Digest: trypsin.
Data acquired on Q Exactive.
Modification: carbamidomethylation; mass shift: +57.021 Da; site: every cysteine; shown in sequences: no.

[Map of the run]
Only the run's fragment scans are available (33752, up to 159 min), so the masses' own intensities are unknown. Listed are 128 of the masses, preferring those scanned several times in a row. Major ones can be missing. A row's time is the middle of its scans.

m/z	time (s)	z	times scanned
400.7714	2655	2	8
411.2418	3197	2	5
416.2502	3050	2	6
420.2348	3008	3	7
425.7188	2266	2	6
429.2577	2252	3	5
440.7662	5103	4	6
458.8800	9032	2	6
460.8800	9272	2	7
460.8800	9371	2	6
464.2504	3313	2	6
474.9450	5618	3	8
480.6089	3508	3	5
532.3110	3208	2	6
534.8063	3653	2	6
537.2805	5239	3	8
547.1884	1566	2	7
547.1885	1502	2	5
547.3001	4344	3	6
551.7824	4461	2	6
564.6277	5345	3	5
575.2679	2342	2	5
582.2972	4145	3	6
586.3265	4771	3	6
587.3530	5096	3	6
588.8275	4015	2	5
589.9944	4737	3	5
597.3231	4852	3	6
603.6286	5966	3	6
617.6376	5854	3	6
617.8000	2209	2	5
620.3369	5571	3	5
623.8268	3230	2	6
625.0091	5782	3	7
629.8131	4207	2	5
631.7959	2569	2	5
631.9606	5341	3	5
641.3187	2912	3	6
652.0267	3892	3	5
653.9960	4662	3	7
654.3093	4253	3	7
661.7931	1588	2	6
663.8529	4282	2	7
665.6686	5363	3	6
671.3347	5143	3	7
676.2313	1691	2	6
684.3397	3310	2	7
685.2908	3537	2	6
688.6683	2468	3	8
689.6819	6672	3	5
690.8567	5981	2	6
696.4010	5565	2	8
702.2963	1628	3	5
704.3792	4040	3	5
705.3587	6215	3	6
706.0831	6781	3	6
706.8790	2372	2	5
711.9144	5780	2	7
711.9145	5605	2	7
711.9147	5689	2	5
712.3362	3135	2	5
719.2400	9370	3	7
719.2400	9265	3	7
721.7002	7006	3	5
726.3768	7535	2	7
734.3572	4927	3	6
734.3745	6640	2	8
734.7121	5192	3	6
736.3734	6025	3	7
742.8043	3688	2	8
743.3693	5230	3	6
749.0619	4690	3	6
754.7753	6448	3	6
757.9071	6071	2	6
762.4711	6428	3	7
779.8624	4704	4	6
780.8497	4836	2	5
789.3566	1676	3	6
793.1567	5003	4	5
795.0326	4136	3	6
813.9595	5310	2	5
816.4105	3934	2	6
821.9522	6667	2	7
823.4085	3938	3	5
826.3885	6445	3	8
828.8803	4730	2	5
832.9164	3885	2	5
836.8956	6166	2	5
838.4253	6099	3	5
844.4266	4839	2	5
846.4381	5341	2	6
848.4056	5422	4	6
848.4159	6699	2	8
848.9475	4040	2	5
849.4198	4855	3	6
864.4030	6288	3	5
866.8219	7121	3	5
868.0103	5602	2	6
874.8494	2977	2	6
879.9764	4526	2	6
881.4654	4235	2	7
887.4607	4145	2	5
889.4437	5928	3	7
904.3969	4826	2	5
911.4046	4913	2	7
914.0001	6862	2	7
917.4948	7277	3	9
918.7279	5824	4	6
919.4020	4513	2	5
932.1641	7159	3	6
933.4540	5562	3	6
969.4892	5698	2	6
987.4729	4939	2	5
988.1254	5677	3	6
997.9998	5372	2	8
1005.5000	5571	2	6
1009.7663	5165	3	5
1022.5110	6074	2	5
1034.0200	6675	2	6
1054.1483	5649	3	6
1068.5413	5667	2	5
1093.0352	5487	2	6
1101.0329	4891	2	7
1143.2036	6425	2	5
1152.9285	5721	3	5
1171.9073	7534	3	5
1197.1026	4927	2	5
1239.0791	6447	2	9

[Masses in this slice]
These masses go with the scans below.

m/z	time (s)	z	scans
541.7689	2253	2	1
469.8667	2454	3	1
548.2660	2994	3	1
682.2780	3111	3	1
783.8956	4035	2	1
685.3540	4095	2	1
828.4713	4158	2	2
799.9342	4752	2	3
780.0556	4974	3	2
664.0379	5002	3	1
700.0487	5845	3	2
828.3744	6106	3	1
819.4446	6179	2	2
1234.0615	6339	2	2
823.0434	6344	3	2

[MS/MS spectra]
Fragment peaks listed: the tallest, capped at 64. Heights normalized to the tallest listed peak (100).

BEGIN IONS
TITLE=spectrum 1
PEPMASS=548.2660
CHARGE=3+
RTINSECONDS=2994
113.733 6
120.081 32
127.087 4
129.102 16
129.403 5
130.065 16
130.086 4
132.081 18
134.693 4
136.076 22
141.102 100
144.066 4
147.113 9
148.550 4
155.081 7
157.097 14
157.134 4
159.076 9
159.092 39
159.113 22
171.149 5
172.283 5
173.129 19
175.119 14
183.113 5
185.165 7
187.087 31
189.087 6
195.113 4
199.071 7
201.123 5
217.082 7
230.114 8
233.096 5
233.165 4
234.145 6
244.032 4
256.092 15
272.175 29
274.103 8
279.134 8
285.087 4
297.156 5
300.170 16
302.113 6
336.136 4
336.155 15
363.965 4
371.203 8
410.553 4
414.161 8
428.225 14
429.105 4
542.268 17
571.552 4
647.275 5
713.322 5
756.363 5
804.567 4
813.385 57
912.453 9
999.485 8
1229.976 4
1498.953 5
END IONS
Ion assignments: y1-H2O (129.10) | y1-NH3 (130.09) | y1 (147.11) | imm. W (159.09) | int TGA (230.11) | y2 (234.15) | int DTG-H2O (256.09) | a2 (272.18) | int DTG (274.10) | b2 (300.17) | y3 (371.20) | y4 (428.23) | y5 (542.27) | b7-H2O (713.32) | y7 (756.36) | y8 (813.39) | y9 (912.45) | y10 (999.49)
Ranked matches:
#1 LWDTGASVGDVNGHSK - 99%

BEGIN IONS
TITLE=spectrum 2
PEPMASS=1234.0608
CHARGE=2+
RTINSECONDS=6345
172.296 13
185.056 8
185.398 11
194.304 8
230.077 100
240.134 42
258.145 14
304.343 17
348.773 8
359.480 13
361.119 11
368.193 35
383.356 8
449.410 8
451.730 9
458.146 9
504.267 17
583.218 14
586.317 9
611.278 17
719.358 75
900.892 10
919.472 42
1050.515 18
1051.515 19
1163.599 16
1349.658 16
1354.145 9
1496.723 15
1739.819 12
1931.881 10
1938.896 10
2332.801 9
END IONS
Ion assignments: b2 (230.08) | int PAA (240.13) | y2-H2O (258.15) | b3 (361.12) | int PAAQ (368.19) | y4 (504.27) | b6-NH3 (583.22) | int PAAQNE (611.28) | y6 (719.36) | y8 (919.47) | y9 (1050.52) | y9 M+1 (1051.52) | y10 (1163.60) | y12 (1349.66) | y13 (1496.72) | y15 (1739.82)
Ranked matches:
#1 DNMPAAQNEFDAIMSISQDIEK - 99%

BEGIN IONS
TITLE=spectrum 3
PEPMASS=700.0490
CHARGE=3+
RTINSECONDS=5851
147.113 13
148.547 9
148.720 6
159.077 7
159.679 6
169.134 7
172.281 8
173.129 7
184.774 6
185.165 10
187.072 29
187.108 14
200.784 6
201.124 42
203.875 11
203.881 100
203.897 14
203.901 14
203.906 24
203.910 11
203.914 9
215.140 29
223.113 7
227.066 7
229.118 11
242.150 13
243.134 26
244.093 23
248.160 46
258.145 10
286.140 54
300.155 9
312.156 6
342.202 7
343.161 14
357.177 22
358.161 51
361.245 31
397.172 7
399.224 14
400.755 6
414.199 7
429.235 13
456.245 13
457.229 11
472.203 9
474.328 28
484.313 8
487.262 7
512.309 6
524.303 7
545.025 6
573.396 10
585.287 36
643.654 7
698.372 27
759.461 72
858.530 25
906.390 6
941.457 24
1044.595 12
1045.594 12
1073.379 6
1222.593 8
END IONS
Ion assignments: nothing assigned
Ranked matches: no peptide assigned

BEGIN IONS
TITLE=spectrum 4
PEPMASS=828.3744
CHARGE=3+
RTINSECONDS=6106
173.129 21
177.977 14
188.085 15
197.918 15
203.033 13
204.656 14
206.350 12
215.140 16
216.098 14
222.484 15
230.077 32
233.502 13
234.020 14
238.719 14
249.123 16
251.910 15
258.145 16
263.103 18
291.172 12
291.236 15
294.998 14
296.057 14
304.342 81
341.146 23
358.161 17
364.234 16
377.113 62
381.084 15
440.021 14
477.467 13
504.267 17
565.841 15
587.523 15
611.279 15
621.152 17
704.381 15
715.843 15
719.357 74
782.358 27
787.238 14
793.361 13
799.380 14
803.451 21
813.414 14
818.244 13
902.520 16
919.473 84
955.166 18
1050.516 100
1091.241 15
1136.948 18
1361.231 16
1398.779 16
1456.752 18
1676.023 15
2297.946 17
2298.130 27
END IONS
Against scan 2, the neutral mass is about 15.99 Da heavier. The peaks in common include that scan's b2, y4, y6, y8 and y9. Shifted by that mass: scan 2's b3 to 377.11.
Ion assignments: b2 (230.08) | y2-H2O (258.15) | int DIE (358.16) | b3 (377.11) | y4 (504.27) | int PAAQNE (611.28) | y6 (719.36) | y8 (919.47) | y9 (1050.52)
Ranked matches:
#1 DNM(ox)PAAQNEFDAIMSISQDIEK - 90%

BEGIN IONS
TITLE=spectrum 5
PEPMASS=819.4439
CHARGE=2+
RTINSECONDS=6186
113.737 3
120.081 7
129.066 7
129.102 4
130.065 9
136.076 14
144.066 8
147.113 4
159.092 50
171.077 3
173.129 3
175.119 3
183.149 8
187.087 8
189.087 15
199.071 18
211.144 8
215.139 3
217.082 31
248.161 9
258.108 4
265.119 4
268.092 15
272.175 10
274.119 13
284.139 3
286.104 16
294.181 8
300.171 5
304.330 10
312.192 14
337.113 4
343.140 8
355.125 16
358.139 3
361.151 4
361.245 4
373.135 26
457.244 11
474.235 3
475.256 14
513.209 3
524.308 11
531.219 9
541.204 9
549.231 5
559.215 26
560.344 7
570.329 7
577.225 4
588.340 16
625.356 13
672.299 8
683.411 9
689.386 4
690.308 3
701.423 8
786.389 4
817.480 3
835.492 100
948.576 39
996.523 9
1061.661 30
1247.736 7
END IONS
Ion assignments: y1-H2O (129.10) | imm. Y (136.08) | y1 (147.11) | imm. W (159.09) | int IP-CO (183.15) | a2 (189.09) | b2-H2O (199.07) | int IP (211.14) | int LT (215.14) | b2 (217.08) | y2 (248.16) | int TY (265.12) | int WI-CO (272.18) | int SW (274.12) | b3-H2O (286.10) | int PLT-H2O (294.18) | int WI (300.17) | int PLT (312.19) | int SSW-H2O (343.14) | int SSW (361.15) | y3 (361.25) | b4-H2O (373.14) | int SSWI (474.24) | int PLTY (475.26) | y4 (524.31) | a5 (549.23) | b5-H2O (559.22) | b5 (577.23) | int PLTYI (588.34) | y5 (625.36) | b6-H2O (672.30) | int PLTYIT (689.39) | b6 (690.31) | y7-H2O (817.48) | y7 (835.49) | y8 (948.58) | y9 (1061.66) | y10 (1247.74)
Ranked matches:
#1 DTSSWIIPLTYITK - 99%

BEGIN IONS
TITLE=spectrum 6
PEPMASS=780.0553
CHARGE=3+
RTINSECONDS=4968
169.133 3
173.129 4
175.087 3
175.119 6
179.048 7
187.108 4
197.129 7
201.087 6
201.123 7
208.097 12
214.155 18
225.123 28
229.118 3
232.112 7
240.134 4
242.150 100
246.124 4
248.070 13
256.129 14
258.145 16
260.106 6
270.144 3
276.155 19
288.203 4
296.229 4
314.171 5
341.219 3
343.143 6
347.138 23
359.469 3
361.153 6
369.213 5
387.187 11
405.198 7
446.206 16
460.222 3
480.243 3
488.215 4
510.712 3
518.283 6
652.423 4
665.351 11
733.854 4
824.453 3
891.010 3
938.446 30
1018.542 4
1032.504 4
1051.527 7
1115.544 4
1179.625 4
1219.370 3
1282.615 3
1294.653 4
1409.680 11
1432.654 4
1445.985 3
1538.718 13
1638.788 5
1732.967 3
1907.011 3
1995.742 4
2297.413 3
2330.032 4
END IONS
Ion assignments: int IS-CO (173.13) | int IS (201.12) | a2 (214.16) | b2-NH3 (225.12) | int VE (229.12) | int CV-CO (232.11) | b2 (242.15) | int SC (248.07) | y2-H2O (258.15) | int CV (260.11) | y2 (276.16) | int ISC-H2O (343.14) | int SCV (347.14) | int ISC (361.15) | y3-H2O (387.19) | y3 (405.20) | int SCVV (446.21) | int ISCV (460.22) | int CVVE (488.22) | y4 (518.28) | y5 (665.35) | y8 (938.45) | y9 (1051.53) | y10 (1179.63) | y11 (1294.65) | y12 (1409.68) | y13 (1538.72)
Ranked matches:
#1 IQISCVVEDDKIGTDFLEEK - 99%

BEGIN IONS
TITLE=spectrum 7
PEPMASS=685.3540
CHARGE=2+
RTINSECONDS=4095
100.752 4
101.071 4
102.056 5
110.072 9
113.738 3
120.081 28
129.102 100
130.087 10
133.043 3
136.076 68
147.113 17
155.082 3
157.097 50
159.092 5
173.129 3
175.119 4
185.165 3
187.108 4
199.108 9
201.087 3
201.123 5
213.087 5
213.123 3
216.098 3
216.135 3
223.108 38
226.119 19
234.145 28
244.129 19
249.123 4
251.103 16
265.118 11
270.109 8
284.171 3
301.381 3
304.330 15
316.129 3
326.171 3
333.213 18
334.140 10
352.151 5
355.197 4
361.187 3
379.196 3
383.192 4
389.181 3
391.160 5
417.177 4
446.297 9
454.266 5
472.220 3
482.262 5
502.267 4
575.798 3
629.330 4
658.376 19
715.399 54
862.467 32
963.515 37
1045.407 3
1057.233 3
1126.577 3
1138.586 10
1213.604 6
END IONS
Ion assignments: imm. F (120.08) | a2 (129.10) | y1-NH3 (130.09) | imm. Y (136.08) | y1 (147.11) | int GP (155.08) | b2 (157.10) | int VS (187.11) | int PD (213.09) | a3 (216.14) | int SY-CO (223.11) | b3-H2O (226.12) | y2 (234.15) | b3 (244.13) | int TF (249.12) | int SY (251.10) | int YT (265.12) | int GPD (270.11) | int PDI (326.17) | y3 (333.21) | int SYT-H2O (334.14) | int SYT (352.15) | int GPDI (383.19) | b4-H2O (389.18) | int FGPD (417.18) | y4 (446.30) | y9²⁺ (482.26) | y6 (658.38) | y7 (715.40) | y8 (862.47) | y9 (963.52) | y10 (1126.58) | y11 (1213.60)
Ranked matches:
#1 GVSYTFGPDIVSK - 99%

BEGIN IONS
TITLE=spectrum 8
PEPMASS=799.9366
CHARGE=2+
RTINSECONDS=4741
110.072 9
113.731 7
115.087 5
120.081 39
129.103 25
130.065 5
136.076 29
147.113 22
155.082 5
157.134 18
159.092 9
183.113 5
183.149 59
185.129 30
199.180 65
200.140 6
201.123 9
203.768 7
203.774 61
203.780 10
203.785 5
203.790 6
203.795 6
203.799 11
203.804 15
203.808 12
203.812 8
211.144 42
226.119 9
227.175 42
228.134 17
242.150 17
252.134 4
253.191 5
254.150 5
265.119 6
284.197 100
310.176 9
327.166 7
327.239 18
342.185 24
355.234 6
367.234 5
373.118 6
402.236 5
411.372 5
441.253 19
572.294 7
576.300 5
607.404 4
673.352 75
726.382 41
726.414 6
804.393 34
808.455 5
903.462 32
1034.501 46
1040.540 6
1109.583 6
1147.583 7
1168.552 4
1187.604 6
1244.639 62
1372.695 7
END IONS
Ion assignments: y1-H2O (129.10) | y1 (147.11) | int PI-CO (183.15) | a2 (199.18) | int PI (211.14) | int GAP (226.12) | b2 (227.18) | int LGA (242.15) | b3 (284.20) | int PTQ (327.17) | a4 (327.24) | int PIM (342.19) | b4 (355.23) | int PIMV (441.25) | int PIMVM (572.29) | y5 (576.30) | y6 (673.35) | y7 (804.39) | y8 (903.46) | y9 (1034.50) | y10 (1147.58) | y11 (1244.64) | y13 (1372.70)
Ranked matches:
#1 LLGAPIMVMPTQAEK - 99%

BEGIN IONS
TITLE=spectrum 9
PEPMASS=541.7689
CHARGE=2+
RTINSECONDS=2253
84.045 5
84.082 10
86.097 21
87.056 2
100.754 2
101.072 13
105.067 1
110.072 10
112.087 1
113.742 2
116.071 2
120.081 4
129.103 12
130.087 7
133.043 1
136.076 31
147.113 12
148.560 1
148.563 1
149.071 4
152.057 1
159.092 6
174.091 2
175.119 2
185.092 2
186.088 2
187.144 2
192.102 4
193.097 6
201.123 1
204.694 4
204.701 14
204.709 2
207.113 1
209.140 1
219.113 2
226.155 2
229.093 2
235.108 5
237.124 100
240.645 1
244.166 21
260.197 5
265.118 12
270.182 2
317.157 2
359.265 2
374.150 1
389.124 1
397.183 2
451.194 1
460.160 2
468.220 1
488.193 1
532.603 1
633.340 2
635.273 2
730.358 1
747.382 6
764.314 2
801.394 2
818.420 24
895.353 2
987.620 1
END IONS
Ion assignments: imm. K-NH3 (84.08) | imm. L/I (86.10) | imm. N (87.06) | y1-H2O (129.10) | y1-NH3 (130.09) | imm. C(cam) (133.04) | imm. Y (136.08) | y1 (147.11) | int AN (186.09) | int YA-CO (207.11) | int NN (229.09) | int YA (235.11) | a2 (237.12) | y2 (260.20) | b2 (265.12) | y3 (359.27) | int NCV (374.15) | int NNC (389.12) | int ANNC (460.16) | int NNCV (488.19) | y5 (633.34) | y6-NH3 (730.36) | y6 (747.38) | y7-NH3 (801.39) | y7 (818.42)
Ranked matches:
#1 TYANNCVLK - 99%

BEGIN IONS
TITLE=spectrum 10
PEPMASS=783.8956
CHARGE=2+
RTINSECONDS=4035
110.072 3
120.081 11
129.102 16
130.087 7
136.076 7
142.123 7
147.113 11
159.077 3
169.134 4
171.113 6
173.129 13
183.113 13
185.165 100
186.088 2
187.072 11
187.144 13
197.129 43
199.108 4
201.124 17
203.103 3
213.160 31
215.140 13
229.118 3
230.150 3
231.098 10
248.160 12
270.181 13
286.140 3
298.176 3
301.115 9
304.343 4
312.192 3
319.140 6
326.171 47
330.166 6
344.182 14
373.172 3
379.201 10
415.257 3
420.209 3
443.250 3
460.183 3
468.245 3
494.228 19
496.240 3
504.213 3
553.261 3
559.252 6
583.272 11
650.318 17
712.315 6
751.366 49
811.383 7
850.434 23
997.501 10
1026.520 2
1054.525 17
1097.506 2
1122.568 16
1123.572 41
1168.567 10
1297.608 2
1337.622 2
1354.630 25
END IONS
Ion assignments: imm. F (120.08) | y1-H2O (129.10) | y1-NH3 (130.09) | y1 (147.11) | int TG (159.08) | int VT-CO (173.13) | int VT-H2O (183.11) | a2 (185.17) | int GE (187.07) | int VT (201.12) | b2 (213.16) | y2-H2O (230.15) | y2 (248.16) | b3 (270.18) | int VGE (286.14) | int GEN (301.12) | int NGF (319.14) | int TGVD (373.17) | y3 (379.20) | y4 (494.23) | b5-NH3 (496.24) | b6-NH3 (553.26) | y6 (650.32) | y7 (751.37) | y8 (850.43) | y9 (997.50) | y10 (1054.53) | y11 (1168.57) | y12 (1297.61) | y13 (1354.63)
Ranked matches:
#1 LVGENGFVTGVDMTK - 99%
Apparently also in the isolation window: LTEVPTIVEYGTDK [z=2] - b2 (215.14) | b3 (344.18) | y4 (420.21) | b4 (443.25) | y5 (583.27) | y6 (712.32) | y7 (811.38) | y10 (1122.57)

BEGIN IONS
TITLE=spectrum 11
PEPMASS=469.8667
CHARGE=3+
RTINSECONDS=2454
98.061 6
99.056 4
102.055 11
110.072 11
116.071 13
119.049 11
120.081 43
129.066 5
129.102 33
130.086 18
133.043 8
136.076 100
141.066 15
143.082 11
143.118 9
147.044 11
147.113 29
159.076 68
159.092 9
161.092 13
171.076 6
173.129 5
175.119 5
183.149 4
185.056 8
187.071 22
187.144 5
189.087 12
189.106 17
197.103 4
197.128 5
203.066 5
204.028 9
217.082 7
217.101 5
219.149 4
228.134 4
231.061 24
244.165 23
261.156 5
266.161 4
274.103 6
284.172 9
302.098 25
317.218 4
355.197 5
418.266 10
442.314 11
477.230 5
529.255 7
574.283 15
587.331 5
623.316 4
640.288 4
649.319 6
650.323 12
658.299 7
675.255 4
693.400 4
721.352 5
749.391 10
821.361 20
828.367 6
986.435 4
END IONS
Ion assignments: imm. E (102.06) | imm. H (110.07) | y1-H2O (129.10) | y1-NH3 (130.09) | imm. Y (136.08) | y1 (147.11) | a2 (159.08) | b2 (187.07) | int DD-CO (203.07) | int DD (231.06) | y2-H2O (266.16) | a3 (274.10) | y2 (284.17) | b3 (302.10) | y4 (529.26) | y5-H2O (640.29) | y5 (658.30) | y6 (821.36)
Ranked matches:
#1 DADDAVYEMNHK - 99%

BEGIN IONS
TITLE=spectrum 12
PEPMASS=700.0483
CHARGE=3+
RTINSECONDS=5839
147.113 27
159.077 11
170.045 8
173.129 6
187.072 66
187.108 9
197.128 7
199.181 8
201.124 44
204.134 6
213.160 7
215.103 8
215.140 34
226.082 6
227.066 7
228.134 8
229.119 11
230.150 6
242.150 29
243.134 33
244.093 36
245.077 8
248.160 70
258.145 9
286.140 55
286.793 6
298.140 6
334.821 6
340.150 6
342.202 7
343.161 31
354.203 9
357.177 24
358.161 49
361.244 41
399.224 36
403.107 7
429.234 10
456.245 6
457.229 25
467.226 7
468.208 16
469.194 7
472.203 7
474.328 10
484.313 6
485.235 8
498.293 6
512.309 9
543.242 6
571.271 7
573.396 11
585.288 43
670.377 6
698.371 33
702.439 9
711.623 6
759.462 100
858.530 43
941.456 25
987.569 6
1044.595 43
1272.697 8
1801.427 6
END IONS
Ion assignments: nothing assigned
Ranked matches: unknown

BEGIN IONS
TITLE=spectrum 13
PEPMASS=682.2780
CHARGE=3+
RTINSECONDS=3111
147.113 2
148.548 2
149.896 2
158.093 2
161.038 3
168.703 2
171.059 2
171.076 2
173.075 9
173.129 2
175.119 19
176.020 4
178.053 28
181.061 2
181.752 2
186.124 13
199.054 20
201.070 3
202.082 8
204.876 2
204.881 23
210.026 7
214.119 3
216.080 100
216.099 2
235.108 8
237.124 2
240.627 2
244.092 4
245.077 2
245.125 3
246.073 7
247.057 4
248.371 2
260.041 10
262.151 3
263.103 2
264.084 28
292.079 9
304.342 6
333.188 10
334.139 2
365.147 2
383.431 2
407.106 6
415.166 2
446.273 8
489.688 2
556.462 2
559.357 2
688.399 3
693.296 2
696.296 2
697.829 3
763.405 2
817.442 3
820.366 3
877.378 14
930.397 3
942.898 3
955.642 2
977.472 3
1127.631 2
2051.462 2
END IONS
Ion assignments: y1-NH3 (158.09) | y1 (175.12) | y2-NH3 (245.13) | y2 (262.15) | a2 (264.08) | b2 (292.08) | y3 (333.19) | b3 (407.11) | y4 (446.27) | y5 (559.36) | y6 (688.40) | y11²⁺ (697.83) | y7 (817.44) | y14²⁺ (877.38) | y15²⁺ (942.90) | y8 (977.47)
Ranked matches:
#1 CMDEDCTRCEELLASR - 99%

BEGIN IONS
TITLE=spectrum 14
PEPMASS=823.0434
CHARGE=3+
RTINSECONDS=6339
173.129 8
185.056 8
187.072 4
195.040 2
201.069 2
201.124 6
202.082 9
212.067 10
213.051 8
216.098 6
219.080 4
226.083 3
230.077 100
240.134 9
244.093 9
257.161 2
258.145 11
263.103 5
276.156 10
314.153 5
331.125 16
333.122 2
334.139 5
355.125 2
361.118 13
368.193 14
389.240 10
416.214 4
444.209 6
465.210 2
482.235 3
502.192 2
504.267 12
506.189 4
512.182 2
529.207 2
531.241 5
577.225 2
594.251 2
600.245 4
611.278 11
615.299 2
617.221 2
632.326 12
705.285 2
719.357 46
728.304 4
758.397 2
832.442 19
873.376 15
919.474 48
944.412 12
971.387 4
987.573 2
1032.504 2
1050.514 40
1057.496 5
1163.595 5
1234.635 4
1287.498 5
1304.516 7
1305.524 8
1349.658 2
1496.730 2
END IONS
Same neutral mass as scan 2, at another charge and at about the same time. Recurring here: scan 2's b3, y4, y6, y8, y9, y10, y12 and y13.
Ion assignments: int SI-CO (173.13) | int DA (187.07) | int MS-H2O (201.07) | int SI (201.12) | a2 (202.08) | b2-H2O (212.07) | b2-NH3 (213.05) | int SQ (216.10) | int MS (219.08) | int NE-H2O (226.08) | b2 (230.08) | int PAA (240.13) | int NE (244.09) | y2-H2O (258.15) | int FD (263.10) | y2 (276.16) | int SQD (331.13) | a3 (333.12) | int FDA (334.14) | b3 (361.12) | int PAAQ (368.19) | y3 (389.24) | int SISQ (416.21) | int ISQD (444.21) | int PAAQN (482.24) | y4 (504.27) | int NEFD (506.19) | b5-NH3 (512.18) | b5 (529.21) | b6 (600.25) | int PAAQNE (611.28) | y5-NH3 (615.30) | y5 (632.33) | y6 (719.36) | b7 (728.30) | y7 (832.44) | y8 (919.47) | b9 (971.39) | y9-H2O (1032.50) | y9 (1050.51) | y10 (1163.60) | y11 (1234.64) | b12-NH3 (1287.50) | b12 (1304.52) | b12 M+1 (1305.52) | y12 (1349.66) | y13 (1496.73)
Ranked matches:
#1 DNMPAAQNEFDAIMSISQDIEK - 99%

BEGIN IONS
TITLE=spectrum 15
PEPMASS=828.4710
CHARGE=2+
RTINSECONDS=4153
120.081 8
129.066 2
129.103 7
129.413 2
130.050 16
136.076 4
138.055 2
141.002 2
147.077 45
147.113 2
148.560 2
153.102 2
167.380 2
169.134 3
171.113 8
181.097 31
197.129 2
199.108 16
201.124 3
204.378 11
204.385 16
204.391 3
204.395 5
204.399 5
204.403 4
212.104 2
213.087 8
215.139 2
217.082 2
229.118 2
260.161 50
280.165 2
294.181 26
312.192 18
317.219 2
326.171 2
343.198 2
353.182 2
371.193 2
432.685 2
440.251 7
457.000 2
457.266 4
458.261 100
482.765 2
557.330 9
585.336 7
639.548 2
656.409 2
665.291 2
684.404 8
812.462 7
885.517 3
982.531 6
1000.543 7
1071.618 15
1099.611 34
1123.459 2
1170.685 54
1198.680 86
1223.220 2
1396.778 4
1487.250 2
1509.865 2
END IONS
Ion assignments: y1-H2O (129.07) | y1-NH3 (130.05) | y1 (147.08) | int VP-CO (169.13) | int PT-CO (171.11) | int PT-H2O (181.10) | int VP (197.13) | int PT (199.11) | int TL (215.14) | int SE (217.08) | y2 (260.16) | int PTL-H2O (294.18) | int PTL (312.19) | y3-H2O (343.20) | y4-H2O (440.25) | y4 (458.26) | y5 (557.33) | b5 (585.34) | a6 (656.41) | b6 (684.40) | b7 (812.46) | b9-H2O (982.53) | b9 (1000.54) | a10 (1071.62) | b10 (1099.61) | a11 (1170.69) | b11 (1198.68) | b13 (1396.78) | b14 (1509.87)
Ranked matches:
#1 RSEIVVQTSVVPTLQ - 99%

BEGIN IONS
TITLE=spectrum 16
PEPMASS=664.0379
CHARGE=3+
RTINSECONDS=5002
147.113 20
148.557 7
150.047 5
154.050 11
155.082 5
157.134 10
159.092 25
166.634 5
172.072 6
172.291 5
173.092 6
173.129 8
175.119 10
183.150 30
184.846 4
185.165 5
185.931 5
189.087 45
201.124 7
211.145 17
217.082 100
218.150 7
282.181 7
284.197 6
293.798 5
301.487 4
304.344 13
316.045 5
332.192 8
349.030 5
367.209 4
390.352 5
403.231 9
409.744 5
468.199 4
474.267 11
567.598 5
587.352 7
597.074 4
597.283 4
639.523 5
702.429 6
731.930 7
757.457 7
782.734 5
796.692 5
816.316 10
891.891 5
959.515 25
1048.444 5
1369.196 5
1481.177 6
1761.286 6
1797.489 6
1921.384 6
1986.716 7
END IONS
Ion assignments: y1 (147.11) | int IP-CO (183.15) | a2 (189.09) | y2-NH3 (201.12) | int IP (211.15) | b2 (217.08) | y2 (218.15) | int PLA (282.18) | int GII (284.20) | y3 (332.19) | y4 (403.23) | y5 (474.27) | y6 (587.35) | y8 (757.46) | y10 (959.52)
Ranked matches:
#1 SEIPLALGHLSDGIIAANAK - 90%

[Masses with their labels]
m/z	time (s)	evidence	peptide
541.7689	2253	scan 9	TYANNCVLK
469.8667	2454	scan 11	DADDAVYEMNHK
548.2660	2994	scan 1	LWDTGASVGDVNGHSK
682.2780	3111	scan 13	CMDEDCTRCEELLASR
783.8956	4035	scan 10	LVGENGFVTGVDMTK
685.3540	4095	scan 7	GVSYTFGPDIVSK
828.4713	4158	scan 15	RSEIVVQTSVVPTLQ
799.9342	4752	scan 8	LLGAPIMVMPTQAEK
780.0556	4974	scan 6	IQISCVVEDDKIGTDFLEEK
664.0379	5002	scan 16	SEIPLALGHLSDGIIAANAK
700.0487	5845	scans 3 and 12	no label
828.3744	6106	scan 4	DNM(ox)PAAQNEFDAIMSISQDIEK
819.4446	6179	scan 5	DTSSWIIPLTYITK
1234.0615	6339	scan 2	DNMPAAQNEFDAIMSISQDIEK
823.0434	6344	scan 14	DNMPAAQNEFDAIMSISQDIEK